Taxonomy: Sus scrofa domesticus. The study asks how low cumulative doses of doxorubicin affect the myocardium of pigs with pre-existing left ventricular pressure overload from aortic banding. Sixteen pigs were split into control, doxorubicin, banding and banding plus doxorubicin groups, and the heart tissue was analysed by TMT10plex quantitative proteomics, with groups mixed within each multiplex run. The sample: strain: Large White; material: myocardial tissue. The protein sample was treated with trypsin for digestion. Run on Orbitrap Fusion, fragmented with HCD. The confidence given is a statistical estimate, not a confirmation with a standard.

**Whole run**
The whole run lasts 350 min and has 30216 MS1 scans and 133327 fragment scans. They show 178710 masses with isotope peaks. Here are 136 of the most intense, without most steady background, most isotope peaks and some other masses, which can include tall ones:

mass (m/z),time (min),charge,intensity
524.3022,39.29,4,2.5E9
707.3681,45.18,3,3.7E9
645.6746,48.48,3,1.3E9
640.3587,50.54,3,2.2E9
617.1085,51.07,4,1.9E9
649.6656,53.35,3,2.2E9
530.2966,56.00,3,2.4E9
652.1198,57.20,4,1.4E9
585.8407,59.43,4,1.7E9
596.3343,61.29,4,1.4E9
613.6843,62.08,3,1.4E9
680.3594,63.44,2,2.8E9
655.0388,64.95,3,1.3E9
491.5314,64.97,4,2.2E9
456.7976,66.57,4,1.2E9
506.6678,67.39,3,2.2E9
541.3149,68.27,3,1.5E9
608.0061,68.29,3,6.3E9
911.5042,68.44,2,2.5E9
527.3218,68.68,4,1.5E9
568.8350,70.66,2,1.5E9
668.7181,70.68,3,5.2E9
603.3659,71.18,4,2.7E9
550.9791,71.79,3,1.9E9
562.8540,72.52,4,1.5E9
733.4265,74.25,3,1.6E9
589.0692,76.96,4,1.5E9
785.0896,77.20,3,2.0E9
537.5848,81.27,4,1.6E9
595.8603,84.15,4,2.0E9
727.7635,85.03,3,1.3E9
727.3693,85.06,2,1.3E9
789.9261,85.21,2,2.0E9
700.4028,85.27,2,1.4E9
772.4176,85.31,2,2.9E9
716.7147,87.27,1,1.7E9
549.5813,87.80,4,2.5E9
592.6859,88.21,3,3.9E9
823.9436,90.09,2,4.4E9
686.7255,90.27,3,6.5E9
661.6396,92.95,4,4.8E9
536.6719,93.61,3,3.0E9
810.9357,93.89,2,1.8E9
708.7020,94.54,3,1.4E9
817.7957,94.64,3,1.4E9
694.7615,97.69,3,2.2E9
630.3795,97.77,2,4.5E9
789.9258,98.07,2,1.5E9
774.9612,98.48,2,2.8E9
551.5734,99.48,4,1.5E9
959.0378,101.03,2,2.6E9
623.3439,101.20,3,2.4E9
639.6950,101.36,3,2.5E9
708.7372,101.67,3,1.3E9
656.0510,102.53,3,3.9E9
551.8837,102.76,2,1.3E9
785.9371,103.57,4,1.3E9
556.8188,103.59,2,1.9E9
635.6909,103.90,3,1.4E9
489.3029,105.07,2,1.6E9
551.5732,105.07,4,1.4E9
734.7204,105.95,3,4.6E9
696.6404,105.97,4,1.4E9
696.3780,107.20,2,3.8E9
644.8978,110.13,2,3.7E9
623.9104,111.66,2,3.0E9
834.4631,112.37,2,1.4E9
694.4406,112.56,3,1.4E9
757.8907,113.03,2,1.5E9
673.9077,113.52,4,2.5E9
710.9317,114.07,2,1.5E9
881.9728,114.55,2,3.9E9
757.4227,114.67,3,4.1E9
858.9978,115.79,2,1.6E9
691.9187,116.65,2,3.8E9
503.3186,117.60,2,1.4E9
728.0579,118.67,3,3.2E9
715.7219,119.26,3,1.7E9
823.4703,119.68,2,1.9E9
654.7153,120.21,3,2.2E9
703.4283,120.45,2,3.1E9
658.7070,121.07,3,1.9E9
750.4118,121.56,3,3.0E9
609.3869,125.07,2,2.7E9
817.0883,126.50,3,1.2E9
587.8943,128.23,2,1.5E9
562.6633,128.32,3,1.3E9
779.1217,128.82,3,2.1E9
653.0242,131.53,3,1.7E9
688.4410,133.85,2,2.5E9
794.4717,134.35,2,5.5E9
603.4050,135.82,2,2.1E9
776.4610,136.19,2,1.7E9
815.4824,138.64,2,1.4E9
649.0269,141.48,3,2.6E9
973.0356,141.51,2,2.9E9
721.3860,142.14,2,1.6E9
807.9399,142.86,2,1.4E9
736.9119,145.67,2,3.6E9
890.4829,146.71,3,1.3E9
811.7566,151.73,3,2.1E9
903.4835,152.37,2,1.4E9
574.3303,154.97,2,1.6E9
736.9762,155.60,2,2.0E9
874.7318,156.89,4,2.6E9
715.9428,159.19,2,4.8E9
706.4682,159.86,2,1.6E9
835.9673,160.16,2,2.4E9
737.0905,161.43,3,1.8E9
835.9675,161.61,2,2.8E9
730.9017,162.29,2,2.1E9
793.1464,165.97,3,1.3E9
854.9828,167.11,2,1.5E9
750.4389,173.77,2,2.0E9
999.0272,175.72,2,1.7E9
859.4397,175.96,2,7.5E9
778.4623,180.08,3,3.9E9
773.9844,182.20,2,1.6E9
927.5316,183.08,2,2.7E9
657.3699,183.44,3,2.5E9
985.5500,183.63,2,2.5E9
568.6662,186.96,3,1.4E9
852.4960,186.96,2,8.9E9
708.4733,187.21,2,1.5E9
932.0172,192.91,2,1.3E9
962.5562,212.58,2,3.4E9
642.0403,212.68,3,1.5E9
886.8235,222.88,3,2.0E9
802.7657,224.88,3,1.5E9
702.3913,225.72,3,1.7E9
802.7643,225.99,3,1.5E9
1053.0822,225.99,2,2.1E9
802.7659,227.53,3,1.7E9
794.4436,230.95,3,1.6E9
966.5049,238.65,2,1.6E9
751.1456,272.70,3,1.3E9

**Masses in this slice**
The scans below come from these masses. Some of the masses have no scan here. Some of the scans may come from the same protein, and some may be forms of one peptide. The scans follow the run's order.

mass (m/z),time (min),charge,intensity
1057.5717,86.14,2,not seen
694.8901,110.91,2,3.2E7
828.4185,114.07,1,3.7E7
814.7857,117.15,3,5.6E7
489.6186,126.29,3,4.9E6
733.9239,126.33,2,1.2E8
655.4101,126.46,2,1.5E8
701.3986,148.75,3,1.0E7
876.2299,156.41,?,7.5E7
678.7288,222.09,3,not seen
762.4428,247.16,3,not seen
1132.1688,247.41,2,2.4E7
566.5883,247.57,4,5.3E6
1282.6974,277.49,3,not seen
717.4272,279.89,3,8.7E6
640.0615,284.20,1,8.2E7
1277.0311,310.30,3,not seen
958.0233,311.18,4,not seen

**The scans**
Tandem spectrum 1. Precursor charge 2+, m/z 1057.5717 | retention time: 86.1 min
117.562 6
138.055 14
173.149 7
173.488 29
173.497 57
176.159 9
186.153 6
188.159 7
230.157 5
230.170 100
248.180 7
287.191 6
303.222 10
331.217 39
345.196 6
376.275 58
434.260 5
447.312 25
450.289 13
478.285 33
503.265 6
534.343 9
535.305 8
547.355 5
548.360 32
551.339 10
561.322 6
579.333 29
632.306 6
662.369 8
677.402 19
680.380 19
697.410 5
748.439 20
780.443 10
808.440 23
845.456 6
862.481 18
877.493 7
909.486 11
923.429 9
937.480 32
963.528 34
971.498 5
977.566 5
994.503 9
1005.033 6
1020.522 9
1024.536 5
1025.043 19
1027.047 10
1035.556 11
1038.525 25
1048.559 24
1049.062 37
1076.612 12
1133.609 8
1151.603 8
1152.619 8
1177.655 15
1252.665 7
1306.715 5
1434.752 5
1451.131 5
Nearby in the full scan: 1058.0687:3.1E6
Ion assignments:
- 230.170: cleaved tag
- 376.275: y1
- 331.217: b1
- 1049.062: p-NH3 2+
- 963.528: y7
- 478.285: b2
- 937.480: b6
- 548.360: y3
- 579.333: b3
- 1038.525: b7
- 447.312: y2
- 1048.559: p-H2O 2+
- 808.440: b5
- 748.439: y5
- 680.380: b4
- 677.402: y4
- 862.481: y6
- 1177.655: y9
- 450.289: a2
- 1076.612: y8
- 909.486: a6
- 303.222: a1
- 780.443: a5
- 551.339: a3
- 1020.522: b7-H2O
- 662.369: b4-H2O
- 1151.603: b8
- 1133.609: b8-H2O
- 1252.665: b9
- 561.322: b3-H2O
- 845.456: y6-NH3
- 1434.752: y11
Best hit: (+229.16)-TFTTQETITNAETAK(+229.16) [very strong]
Source protein: Glucose-6-phosphate isomerase (GPI, P08059)

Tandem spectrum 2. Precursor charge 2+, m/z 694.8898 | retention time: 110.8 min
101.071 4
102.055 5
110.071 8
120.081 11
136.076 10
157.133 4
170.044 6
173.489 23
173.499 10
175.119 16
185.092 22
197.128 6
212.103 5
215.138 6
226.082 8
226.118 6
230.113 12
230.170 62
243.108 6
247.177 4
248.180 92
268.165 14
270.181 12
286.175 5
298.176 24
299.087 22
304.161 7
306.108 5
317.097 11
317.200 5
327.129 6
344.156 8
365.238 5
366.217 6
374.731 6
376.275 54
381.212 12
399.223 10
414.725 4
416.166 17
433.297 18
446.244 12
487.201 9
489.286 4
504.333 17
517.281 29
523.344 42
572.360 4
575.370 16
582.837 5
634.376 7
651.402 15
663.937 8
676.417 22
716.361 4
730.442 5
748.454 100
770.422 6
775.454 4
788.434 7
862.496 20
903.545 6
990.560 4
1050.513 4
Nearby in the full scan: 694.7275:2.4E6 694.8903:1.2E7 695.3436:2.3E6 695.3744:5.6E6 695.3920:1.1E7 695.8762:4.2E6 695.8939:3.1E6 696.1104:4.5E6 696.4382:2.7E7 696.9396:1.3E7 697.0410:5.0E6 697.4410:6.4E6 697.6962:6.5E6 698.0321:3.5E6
Ion assignments:
- 748.454: y4
- 230.170: cleaved tag
- 376.275: y1
- 523.344: y2
- 298.176: b3
- 185.092: b2
- 862.496: y5
- 651.402: y3
- 268.165: int. ALT-H2O
- 270.181: a3
- 381.212: b4-H2O
- 120.081: F immonium
- 399.223: b4
- 344.156: int. TQN
- 634.376: y3-NH3
- 286.175: int. ALT
- 730.442: y4-H2O
- 101.071: Q immonium
- 990.560: y6
Best hit: (+42.01)-AALTQNPQFK(+229.16) [very strong]
Source protein: Glucose-6-phosphate isomerase (GPI, P08059)

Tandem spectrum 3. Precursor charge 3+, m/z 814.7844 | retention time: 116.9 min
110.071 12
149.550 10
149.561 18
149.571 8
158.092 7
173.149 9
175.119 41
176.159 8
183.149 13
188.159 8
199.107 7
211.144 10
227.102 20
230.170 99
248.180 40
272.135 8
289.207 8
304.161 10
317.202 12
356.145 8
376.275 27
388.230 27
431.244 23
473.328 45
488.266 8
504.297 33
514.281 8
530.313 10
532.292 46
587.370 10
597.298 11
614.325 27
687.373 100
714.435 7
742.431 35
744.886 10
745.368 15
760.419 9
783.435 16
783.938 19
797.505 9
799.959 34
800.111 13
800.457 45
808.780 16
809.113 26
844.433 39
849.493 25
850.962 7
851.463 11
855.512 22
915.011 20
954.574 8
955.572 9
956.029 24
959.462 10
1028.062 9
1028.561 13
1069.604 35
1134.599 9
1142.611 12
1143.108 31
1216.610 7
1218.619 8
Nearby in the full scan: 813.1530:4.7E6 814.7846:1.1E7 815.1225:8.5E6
Ion assignments:
- 687.373: y10 2+
- 230.170: cleaved tag
- 532.292: b3
- 800.457: b11 2+ 13C
- 175.119: y1
- 844.433: y7
- 1069.604: b8
- 742.431: b5
- 799.959: b11 2+
- 504.297: a3
- 388.230: y3
- 614.325: y5
- 809.113: p-NH3 3+
- 849.493: b12 2+
- 956.029: y15 2+
- 431.244: b2
- 855.512: b6
- 915.011: b13 2+
- 227.102: int. PE
- 808.780: p-H2O 3+
- 745.368: y6
- 1028.561: b15 2+ 13C
- 183.149: int. PI-CO
- 317.202: b1
- 597.298: y5-NH3
- 851.463: y13 2+ 13C
- 530.313: int. DGK(+229.16)
- 959.462: y8
- 211.144: int. PI
- 744.886: y11 2+
- 1028.062: b15 2+
- 955.572: b7 13C
- 272.135: y2-NH3
- 954.574: b7
- 514.281: b3-H2O
- 289.207: a1
- 199.107: int. TP
- 850.962: y13 2+
- 158.092: y1-NH3
- 714.435: a5
Best hit: (+229.16)-SNTPILVDGK(+229.16)DVMPEVNR [very strong]
Source protein: Glucose-6-phosphate isomerase (GPI, P08059)

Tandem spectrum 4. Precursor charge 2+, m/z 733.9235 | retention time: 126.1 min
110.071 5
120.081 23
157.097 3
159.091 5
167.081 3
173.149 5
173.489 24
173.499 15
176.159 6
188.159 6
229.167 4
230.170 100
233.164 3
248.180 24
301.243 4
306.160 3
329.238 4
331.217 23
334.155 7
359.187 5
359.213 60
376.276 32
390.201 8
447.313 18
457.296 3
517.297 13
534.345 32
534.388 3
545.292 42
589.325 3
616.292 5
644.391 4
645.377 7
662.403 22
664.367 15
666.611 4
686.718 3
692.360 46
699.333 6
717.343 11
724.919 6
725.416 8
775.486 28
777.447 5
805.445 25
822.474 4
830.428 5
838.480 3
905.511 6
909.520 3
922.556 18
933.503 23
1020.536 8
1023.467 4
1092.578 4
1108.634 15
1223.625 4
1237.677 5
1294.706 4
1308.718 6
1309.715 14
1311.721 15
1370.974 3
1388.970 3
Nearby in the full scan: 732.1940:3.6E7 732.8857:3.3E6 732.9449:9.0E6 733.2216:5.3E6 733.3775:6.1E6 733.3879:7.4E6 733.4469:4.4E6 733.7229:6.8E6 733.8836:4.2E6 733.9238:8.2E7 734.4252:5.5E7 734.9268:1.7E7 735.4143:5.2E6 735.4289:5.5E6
Ion assignments:
- 230.170: cleaved tag
- 359.213: b1
- 692.360: b3
- 545.292: b2
- 376.276: y1
- 534.345: y3
- 775.486: y5
- 805.445: b4
- 120.081: F immonium
- 331.217: a1
- 933.503: b5
- 662.403: y4
- 922.556: y6
- 447.313: y2
- 664.367: a3
- 1108.634: y7
- 517.297: a2
- 725.416: p-NH3 2+
- 1020.536: b6
- 645.377: y4-NH3
- 334.155: int. WF
- 905.511: a5
- 724.919: p-H2O 2+
- 777.447: a4
- 159.091: W immonium
- 644.391: y4-H2O
- 306.160: int. WF-CO
Best hit: (+229.16)-EWFLQSAK(+229.16) [very strong]
Source protein: Glucose-6-phosphate isomerase (GPI, P08059)

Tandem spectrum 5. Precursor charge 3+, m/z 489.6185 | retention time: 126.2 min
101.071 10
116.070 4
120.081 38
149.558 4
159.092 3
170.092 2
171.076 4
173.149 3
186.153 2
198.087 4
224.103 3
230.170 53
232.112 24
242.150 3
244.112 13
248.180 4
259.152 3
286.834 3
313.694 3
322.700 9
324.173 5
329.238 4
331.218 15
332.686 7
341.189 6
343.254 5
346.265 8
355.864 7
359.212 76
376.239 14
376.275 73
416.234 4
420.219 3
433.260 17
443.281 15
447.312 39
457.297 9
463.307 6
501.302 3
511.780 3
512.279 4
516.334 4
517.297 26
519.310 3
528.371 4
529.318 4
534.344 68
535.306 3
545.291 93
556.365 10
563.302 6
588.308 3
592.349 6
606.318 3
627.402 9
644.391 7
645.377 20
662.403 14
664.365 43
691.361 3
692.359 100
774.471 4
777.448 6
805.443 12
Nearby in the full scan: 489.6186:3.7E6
The same neutral mass as scan 4, in a different charge state and at about the same time. Recurring here: scan 4's b1, b2, b3, b4, y1, y2, y3 and y4.
Ion assignments:
- 692.359: b3
- 545.291: b2
- 359.212: b1
- 376.275: y1
- 534.344: y3
- 230.170: cleaved tag
- 664.365: a3
- 447.312: y2
- 120.081: F immonium
- 517.297: a2
- 645.377: y4-NH3
- 331.218: a1
- 662.403: y4
- 805.443: b4
- 101.071: Q immonium
- 322.700: y4-H2O 2+
- 644.391: y4-H2O
- 777.448: a4
- 516.334: y3-H2O
- 242.150: int. LQ
- 159.092: W immonium
Best hit: (+229.16)-EWFLQSAK(+229.16) [very strong]
Source protein: Glucose-6-phosphate isomerase (GPI, P08059)

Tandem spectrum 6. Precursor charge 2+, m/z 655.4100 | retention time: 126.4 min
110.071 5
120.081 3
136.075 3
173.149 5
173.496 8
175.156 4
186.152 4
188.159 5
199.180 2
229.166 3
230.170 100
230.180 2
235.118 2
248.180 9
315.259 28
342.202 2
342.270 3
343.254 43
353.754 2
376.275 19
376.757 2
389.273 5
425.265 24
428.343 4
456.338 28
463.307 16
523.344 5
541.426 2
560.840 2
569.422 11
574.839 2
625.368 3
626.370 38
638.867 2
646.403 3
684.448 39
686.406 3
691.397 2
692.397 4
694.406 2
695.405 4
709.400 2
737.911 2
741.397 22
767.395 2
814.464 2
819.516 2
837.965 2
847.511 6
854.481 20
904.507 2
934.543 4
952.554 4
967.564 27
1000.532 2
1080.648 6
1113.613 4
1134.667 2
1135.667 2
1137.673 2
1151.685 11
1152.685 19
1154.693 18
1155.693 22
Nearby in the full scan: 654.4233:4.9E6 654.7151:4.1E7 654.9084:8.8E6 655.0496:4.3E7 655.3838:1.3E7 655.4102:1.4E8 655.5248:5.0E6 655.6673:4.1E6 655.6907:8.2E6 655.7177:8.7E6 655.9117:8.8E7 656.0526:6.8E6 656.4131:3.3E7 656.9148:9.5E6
Ion assignments:
- 230.170: cleaved tag
- 343.254: b1
- 684.448: b4
- 626.370: y3
- 456.338: b2
- 315.259: a1
- 967.564: y6
- 741.397: y4
- 854.481: y5
- 376.275: y1
- 463.307: y2
- 569.422: b3
- 847.511: b5
- 934.543: b6
- 428.343: a2
- 136.075: Y immonium
- 646.403: p-H2O 2+
- 819.516: a5
- 342.202: int. LLD
- 541.426: a3
Best hit: (+229.16)-ILLDYSK(+229.16) [very strong]
Source protein: Glucose-6-phosphate isomerase (GPI, P08059)
Apparently also in the isolation window: (+229.16)-FK(+229.16)DLGEQYFK(+229.16) [z=3] - y2 523.344, y3 686.406, y4 814.464, y6 1000.532, y7 1113.613

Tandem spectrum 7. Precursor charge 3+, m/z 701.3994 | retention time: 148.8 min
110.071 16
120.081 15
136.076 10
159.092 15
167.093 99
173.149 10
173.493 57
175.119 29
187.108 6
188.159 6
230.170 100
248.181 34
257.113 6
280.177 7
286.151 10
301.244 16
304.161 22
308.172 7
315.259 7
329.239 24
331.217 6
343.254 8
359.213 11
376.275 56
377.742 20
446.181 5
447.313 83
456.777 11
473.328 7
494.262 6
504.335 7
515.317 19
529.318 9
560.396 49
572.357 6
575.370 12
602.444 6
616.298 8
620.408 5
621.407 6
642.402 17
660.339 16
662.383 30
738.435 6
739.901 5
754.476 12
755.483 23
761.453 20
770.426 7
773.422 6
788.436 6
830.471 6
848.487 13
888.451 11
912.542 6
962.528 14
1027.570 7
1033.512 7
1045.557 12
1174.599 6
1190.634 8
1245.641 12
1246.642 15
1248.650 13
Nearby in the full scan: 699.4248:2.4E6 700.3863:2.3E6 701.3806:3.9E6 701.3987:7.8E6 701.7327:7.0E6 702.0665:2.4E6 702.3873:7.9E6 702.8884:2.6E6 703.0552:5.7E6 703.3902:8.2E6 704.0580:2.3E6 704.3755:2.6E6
Ion assignments:
- 230.170: cleaved tag
- 447.313: y2
- 376.275: y1
- 560.396: y3
- 662.383: b3
- 329.239: b1
- 377.742: y4 2+
- 761.453: b4
- 515.317: b2
- 110.071: H immonium
- 301.244: a1
- 120.081: F immonium
- 159.092: W immonium
- 962.528: b6
- 848.487: b5
- 754.476: y4
- 456.777: y6 2+
- 1190.634: b8
- 1027.570: y7
- 912.542: y6
- 830.471: b5-H2O
Best hit: (+229.16)-VWFVSNIDGTH(+57.02)IAK(+229.16) [strong]
Source protein: Glucose-6-phosphate isomerase (GPI, P08059)

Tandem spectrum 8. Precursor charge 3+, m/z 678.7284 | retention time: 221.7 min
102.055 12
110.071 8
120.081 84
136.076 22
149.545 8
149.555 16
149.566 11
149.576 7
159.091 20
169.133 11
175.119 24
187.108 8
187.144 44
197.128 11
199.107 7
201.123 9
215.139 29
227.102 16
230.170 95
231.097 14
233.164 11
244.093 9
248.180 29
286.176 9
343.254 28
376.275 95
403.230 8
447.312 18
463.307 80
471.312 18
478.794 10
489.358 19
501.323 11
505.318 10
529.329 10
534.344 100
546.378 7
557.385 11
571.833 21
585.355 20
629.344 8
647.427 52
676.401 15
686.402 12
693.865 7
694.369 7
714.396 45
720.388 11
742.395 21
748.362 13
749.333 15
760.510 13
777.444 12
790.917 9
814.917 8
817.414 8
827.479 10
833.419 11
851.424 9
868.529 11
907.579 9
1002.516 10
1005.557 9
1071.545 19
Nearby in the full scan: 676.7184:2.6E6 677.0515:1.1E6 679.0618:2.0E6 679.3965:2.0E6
Ion assignments:
- 534.344: y3
- 376.275: y1
- 230.170: cleaved tag
- 120.081: F immonium
- 463.307: y2
- 647.427: y4
- 187.144: a2
- 215.139: b2
- 227.102: int. PE
- 760.510: y5
- 102.055: E immonium
- 197.128: b2-H2O
- 201.123: int. SL
- 286.176: b3
- 907.579: y6
- 694.369: b7-NH3
- 199.107: int. PE-CO
Best hit: TLATLNPESSLFIIASK(+229.16) [very strong]
Source protein: Glucose-6-phosphate isomerase (GPI, P08059)

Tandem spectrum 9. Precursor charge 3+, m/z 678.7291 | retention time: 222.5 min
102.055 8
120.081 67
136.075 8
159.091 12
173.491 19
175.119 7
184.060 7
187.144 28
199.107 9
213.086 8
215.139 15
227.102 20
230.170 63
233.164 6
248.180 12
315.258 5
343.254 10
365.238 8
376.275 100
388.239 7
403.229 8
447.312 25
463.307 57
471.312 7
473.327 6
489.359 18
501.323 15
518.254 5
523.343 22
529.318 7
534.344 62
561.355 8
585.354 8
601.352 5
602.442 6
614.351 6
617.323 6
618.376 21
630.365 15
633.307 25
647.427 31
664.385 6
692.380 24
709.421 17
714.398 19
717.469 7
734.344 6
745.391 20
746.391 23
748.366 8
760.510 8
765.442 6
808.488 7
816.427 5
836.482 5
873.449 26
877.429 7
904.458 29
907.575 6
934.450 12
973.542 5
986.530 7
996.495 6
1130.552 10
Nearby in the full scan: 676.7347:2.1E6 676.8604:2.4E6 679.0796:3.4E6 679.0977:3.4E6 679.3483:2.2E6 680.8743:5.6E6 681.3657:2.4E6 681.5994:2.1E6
Same precursor as scan 8. The peaks in common include that scan's b2, y1, y2, y3, y4, y5 and y6.
Ion assignments:
- 376.275: y1
- 120.081: F immonium
- 230.170: cleaved tag
- 534.344: y3
- 463.307: y2
- 647.427: y4
- 187.144: a2
- 215.139: b2
- 760.510: y5
- 102.055: E immonium
- 614.351: b6
- 907.575: y6
- 996.495: b10-H2O
Best hit: TLATLNPESSLFIIASK(+229.16) [very strong]
Source protein: Glucose-6-phosphate isomerase (GPI, P08059)

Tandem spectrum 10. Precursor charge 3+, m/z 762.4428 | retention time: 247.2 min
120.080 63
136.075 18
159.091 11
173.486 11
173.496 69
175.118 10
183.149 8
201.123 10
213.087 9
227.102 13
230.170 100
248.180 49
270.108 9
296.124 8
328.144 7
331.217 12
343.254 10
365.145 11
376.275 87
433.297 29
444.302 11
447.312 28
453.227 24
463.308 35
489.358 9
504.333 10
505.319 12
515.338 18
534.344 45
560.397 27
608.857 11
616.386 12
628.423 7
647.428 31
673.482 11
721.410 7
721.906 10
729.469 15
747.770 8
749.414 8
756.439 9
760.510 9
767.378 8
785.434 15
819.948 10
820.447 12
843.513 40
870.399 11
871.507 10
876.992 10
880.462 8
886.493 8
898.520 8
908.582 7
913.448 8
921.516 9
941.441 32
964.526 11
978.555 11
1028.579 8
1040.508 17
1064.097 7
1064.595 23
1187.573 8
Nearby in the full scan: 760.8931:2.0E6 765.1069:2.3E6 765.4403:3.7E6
Against scan 9, this peptide measures about 251.14 Da heavier. Shared peaks include that scan's y1, y2, y3, y4 and y5.
Ion assignments:
- 230.170: cleaved tag
- 376.275: y1
- 120.080: F immonium
- 534.344: y3
- 843.513: b6
- 463.308: y2
- 647.428: y4
- 515.338: b3
- 729.469: b5
- 331.217: b1
- 616.386: b4
- 444.302: b2
- 876.992: y14-H2O 2+
- 721.906: y11 2+
- 760.510: y5
- 921.516: y15 2+
- 756.439: p-H2O 3+
Best hit: (+229.16)-TLATLNPESSLFIIASK(+229.16) + a sodium ion in place of a proton (+21.982 Da) (site open) [strong]
Source protein: Glucose-6-phosphate isomerase (GPI, P08059)

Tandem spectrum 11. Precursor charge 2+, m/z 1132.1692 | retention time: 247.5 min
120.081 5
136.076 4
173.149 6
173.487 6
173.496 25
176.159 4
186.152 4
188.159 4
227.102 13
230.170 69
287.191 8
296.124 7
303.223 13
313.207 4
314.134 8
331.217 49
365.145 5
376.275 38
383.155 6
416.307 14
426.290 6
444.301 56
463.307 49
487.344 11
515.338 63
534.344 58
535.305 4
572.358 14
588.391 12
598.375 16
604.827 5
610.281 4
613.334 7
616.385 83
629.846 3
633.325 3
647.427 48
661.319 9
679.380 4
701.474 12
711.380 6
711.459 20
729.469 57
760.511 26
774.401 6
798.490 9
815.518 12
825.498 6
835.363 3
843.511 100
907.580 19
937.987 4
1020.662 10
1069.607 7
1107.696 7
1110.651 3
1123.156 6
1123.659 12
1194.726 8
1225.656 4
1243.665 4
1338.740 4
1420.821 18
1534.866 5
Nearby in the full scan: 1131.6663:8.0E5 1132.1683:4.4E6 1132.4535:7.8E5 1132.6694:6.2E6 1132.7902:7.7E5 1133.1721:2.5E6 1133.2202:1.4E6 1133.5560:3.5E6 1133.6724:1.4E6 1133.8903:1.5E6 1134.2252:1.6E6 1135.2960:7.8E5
Compared with scan 9, the neutral mass is about 229.16 Da heavier. The peaks in common include scan 9's y1, y2, y3, y4, y5 and y6. Moved by the same mass: that scan's b2 to 444.301, b6 to 843.511.
Ion assignments:
- 843.511: b6
- 616.385: b4
- 230.170: cleaved tag
- 515.338: b3
- 534.344: y3
- 729.469: b5
- 444.301: b2
- 463.307: y2
- 331.217: b1
- 647.427: y4
- 376.275: y1
- 760.511: y5
- 711.459: b5-H2O
- 907.580: y6
- 1420.821: y11
- 598.375: b4-H2O
- 416.307: a2
- 227.102: int. PE
- 303.223: a1
- 588.391: a4
- 1123.659: p-NH3 2+
- 701.474: a5
- 815.518: a6
- 487.344: a3
- 1020.662: y7
- 661.319: int. PESSLF
- 314.134: int. PES
- 1194.726: y9
- 296.124: int. PES-H2O
- 1107.696: y8
- 1069.607: b8
- 1123.156: p-H2O 2+
- 426.290: b2-H2O
- 825.498: b6-H2O
- 120.081: F immonium
- 1534.866: y12
- 1338.740: b11-H2O
- 1243.665: b10
- 1225.656: b10-H2O
Best hit: (+229.16)-TLATLNPESSLFIIASK(+229.16) [very strong]
Source protein: Glucose-6-phosphate isomerase (GPI, P08059)

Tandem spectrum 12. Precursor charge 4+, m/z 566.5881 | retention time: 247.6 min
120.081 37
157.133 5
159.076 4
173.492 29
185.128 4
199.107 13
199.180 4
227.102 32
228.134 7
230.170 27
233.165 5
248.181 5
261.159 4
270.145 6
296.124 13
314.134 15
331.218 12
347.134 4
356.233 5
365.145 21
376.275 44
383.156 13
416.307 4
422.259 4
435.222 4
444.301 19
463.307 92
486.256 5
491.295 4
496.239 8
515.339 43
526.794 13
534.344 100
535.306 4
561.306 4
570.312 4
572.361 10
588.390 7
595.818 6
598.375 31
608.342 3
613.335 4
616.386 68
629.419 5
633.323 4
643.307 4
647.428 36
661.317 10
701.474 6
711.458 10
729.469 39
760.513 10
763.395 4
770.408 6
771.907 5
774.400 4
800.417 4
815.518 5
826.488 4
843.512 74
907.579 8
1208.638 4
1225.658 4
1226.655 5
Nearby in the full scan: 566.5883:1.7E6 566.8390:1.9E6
The same neutral mass as scan 11, at another charge and at about the same time. Recurring here: scan 11's b5, b6, y1, y2, y3, y4, y5 and y6.
Ion assignments:
- 534.344: y3
- 463.307: y2
- 843.512: b6
- 616.386: b4
- 376.275: y1
- 515.339: b3
- 729.469: b5
- 120.081: F immonium
- 647.428: y4
- 227.102: int. PE
- 598.375: b4-H2O
- 230.170: cleaved tag
- 444.301: b2
- 314.134: int. PES
- 199.107: int. PE-CO
- 296.124: int. PES-H2O
- 331.218: b1
- 661.317: int. PESSLF
- 711.458: b5-H2O
- 760.513: y5
- 907.579: y6
- 588.390: a4
- 228.134: int. LN
- 701.474: a5
- 815.518: a6
- 157.133: int. LA-CO
- 629.419: y4-H2O
- 233.165: int. LF-CO
- 1226.655: b10-NH3
- 1225.658: b10-H2O
- 185.128: int. LA
- 416.307: a2
- 435.222: int. SSLF
- 826.488: b6-NH3
- 261.159: int. LF
- 159.076: int. AS
Best hit: (+229.16)-TLATLNPESSLFIIASK(+229.16) [very strong]
Source protein: Glucose-6-phosphate isomerase (GPI, P08059)

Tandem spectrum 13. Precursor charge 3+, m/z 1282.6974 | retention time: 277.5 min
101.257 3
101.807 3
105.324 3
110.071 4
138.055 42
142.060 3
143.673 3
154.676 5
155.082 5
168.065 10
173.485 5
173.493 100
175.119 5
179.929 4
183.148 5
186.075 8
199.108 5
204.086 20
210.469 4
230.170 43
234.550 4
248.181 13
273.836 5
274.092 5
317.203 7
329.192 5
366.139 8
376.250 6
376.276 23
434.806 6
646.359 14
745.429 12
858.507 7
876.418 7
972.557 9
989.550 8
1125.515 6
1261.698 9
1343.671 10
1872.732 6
Ion assignments:
- 230.170: cleaved tag
- 646.359: b4
- 745.429: b5
- 972.557: b7
- 858.507: b6
- 317.203: b1
- 876.418: y8
- 175.119: y1
- 329.192: y3
Best hit: (+229.16)-SITDVINIGIGGSDLGPLM(+15.99)VTEALK(+229.16)PYSAEGPR with an M+1 precursor [moderate] / (+229.16)-SITDVINIGIGGSDLGP(+15.99)LMVTEALK(+229.16)PYSAEGPR with an M+1 precursor [very weak]
Source protein: Glucose-6-phosphate isomerase (GPI, P08059)

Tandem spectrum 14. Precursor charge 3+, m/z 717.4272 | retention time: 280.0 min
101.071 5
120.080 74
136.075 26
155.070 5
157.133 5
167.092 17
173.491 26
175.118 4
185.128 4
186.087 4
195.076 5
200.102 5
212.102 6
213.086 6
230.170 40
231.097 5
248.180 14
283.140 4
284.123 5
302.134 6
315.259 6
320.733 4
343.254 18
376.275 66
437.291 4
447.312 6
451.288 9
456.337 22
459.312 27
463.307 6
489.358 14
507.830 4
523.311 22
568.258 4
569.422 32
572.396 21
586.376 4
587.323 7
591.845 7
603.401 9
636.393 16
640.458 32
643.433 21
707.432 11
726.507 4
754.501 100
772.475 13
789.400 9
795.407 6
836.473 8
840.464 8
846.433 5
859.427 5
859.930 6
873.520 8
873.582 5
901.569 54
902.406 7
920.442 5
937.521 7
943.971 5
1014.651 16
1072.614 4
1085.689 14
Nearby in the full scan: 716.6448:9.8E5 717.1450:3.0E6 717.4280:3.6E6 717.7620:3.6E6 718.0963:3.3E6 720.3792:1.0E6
Ion assignments:
- 754.501: b5
- 120.080: F immonium
- 376.275: y1
- 901.569: b6
- 230.170: cleaved tag
- 569.422: b3
- 640.458: b4
- 459.312: y2-CH4SO
- 523.311: y2
- 456.337: b2
- 572.396: y3-CH4SO
- 643.433: y4-CH4SO
- 343.254: b1
- 636.393: y3
- 1014.651: b7
- 1085.689: b8
- 772.475: y5-CH4SO
- 707.432: y4
- 873.520: y6-CH4SO
- 836.473: y5
- 937.521: y6
- 213.086: int. TE-H2O
- 315.259: a1
- 302.134: int. TEA
- 231.097: int. TE
- 200.102: int. AQ
- 284.123: int. TEA-H2O
- 101.071: Q immonium
- 157.133: int. LA-CO
- 185.128: int. LA
- 726.507: a5
- 1072.614: y8-CH4SO
- 186.087: int. AN
Best hit: (+229.16)-ILLANFLAQTEALM(+15.99)K(+229.16) [very strong]
Source protein: Glucose-6-phosphate isomerase (GPI, P08059)

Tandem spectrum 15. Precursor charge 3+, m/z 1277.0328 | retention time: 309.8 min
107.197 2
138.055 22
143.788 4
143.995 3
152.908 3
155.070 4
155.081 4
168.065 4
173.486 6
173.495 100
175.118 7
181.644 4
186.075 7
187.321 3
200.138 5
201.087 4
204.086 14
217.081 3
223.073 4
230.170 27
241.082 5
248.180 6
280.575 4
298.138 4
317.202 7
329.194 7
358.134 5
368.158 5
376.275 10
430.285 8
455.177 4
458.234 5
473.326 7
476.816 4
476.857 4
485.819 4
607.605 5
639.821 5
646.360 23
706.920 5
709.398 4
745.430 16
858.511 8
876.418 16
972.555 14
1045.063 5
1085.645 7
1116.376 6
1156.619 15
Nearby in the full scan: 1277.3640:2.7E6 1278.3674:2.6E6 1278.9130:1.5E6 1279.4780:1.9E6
Ion assignments:
- 230.170: cleaved tag
- 646.360: b4
- 745.430: b5
- 876.418: y8
- 972.555: b7
- 858.511: b6
- 430.285: b2
- 175.118: y1
- 1085.645: b8
- 329.194: y3
- 317.202: b1
- 458.234: y4
- 709.398: y11 2+
Best hit: (+229.16)-SITDVINIGIGGSDLGPLMVTEALK(+229.16)PYSAEGPR [strong]
Source protein: Glucose-6-phosphate isomerase (GPI, P08059)

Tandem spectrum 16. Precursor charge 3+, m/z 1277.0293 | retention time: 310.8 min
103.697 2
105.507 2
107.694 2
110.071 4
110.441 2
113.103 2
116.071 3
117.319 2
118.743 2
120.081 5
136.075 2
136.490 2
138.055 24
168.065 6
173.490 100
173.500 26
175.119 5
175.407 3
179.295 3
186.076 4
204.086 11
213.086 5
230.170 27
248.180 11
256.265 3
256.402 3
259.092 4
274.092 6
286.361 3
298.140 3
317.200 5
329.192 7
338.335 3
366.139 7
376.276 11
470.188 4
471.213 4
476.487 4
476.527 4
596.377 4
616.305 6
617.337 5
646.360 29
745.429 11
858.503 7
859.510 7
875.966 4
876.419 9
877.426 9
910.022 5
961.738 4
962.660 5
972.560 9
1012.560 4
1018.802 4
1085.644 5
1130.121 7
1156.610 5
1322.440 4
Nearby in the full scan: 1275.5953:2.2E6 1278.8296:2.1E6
The same precursor as scan 15. Shared peaks include scan 15's b4, b5, b6, b7, b8, y1, y3 and y8.
Ion assignments:
- 646.360: b4
- 230.170: cleaved tag
- 745.429: b5
- 876.419: y8
- 877.426: y8 13C
- 972.560: b7
- 329.192: y3
- 859.510: b6 13C
- 858.503: b6
- 616.305: y6
- 1085.644: b8
- 617.337: y9 2+
- 317.200: b1
- 175.119: y1
- 136.075: Y immonium
Best hit: (+229.16)-SITDVINIGIGGSDLGPLMVTEALK(+229.16)PYSAEGPR [strong]
Source protein: Glucose-6-phosphate isomerase (GPI, P08059)

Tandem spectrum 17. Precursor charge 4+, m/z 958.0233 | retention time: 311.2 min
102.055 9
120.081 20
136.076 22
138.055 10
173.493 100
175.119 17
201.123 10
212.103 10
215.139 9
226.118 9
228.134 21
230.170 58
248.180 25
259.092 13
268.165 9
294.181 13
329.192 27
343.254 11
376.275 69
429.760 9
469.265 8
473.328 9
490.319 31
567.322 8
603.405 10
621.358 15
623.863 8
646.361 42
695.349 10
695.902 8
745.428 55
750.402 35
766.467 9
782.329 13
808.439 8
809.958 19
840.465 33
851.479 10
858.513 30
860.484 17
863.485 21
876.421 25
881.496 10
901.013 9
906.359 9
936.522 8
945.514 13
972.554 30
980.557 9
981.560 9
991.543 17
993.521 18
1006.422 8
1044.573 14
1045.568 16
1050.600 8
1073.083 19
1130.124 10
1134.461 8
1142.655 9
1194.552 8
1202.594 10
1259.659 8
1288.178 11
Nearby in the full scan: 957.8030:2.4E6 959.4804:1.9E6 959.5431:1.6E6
Same neutral mass as scan 16, in a different charge state and at about the same time. Shared peaks include scan 16's b4, b5, b6, b7, y1, y3 and y8.
Ion assignments:
- 230.170: cleaved tag
- 745.428: b5
- 646.361: b4
- 858.513: b6
- 972.554: b7
- 329.192: y3
- 876.421: y8
- 136.076: Y immonium
- 228.134: int. GIG
- 1073.083: y18 2+
- 175.119: y1
- 1044.573: y17 2+
- 268.165: int. LGP
- 102.055: E immonium
- 1142.655: b9
Best hit: (+229.16)-SITDVINIGIGGSDLGPLMVTEALK(+229.16)PYSAEGPR [strong]
Source protein: Glucose-6-phosphate isomerase (GPI, P08059)

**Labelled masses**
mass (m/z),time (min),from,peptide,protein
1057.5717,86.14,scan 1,(+229.16)-TFTTQETITNAETAK(+229.16),GPI
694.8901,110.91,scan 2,(+42.01)-AALTQNPQFK(+229.16),GPI
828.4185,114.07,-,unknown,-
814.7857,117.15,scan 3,(+229.16)-SNTPILVDGK(+229.16)DVMPEVNR,GPI
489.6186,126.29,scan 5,(+229.16)-EWFLQSAK(+229.16),GPI
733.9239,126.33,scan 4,(+229.16)-EWFLQSAK(+229.16),GPI
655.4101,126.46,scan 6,(+229.16)-ILLDYSK(+229.16),GPI
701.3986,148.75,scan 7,(+229.16)-VWFVSNIDGTH(+57.02)IAK(+229.16),GPI
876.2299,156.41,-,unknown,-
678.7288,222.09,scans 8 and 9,TLATLNPESSLFIIASK(+229.16),GPI
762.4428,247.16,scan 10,(+229.16)-TLATLNPESSLFIIASK(+229.16) with a sodium ion in place of a proton (+21.982 Da) (unlocalised),GPI
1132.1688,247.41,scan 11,(+229.16)-TLATLNPESSLFIIASK(+229.16),GPI
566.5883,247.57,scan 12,(+229.16)-TLATLNPESSLFIIASK(+229.16),GPI
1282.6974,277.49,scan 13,(+229.16)-SITDVINIGIGGSDLGPLM(+15.99)VTEALK(+229.16)PYSAEGPR with an M+1 precursor (site uncertain),GPI
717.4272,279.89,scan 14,(+229.16)-ILLANFLAQTEALM(+15.99)K(+229.16),GPI
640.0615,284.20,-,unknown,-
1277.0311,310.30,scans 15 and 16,(+229.16)-SITDVINIGIGGSDLGPLMVTEALK(+229.16)PYSAEGPR,GPI
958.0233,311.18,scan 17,(+229.16)-SITDVINIGIGGSDLGPLMVTEALK(+229.16)PYSAEGPR,GPI

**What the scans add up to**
- Scans 1, 2, 3, 4, 5, 6, 7, 8, 9, 10, 11, 12, 13, 14, 15, 16 and 17: 9 peptides of Glucose-6-phosphate isomerase (GPI, P08059). These scans cover residues 2-11, 51-57, 107-124, 148-234 and 424-438 of its 558 residues.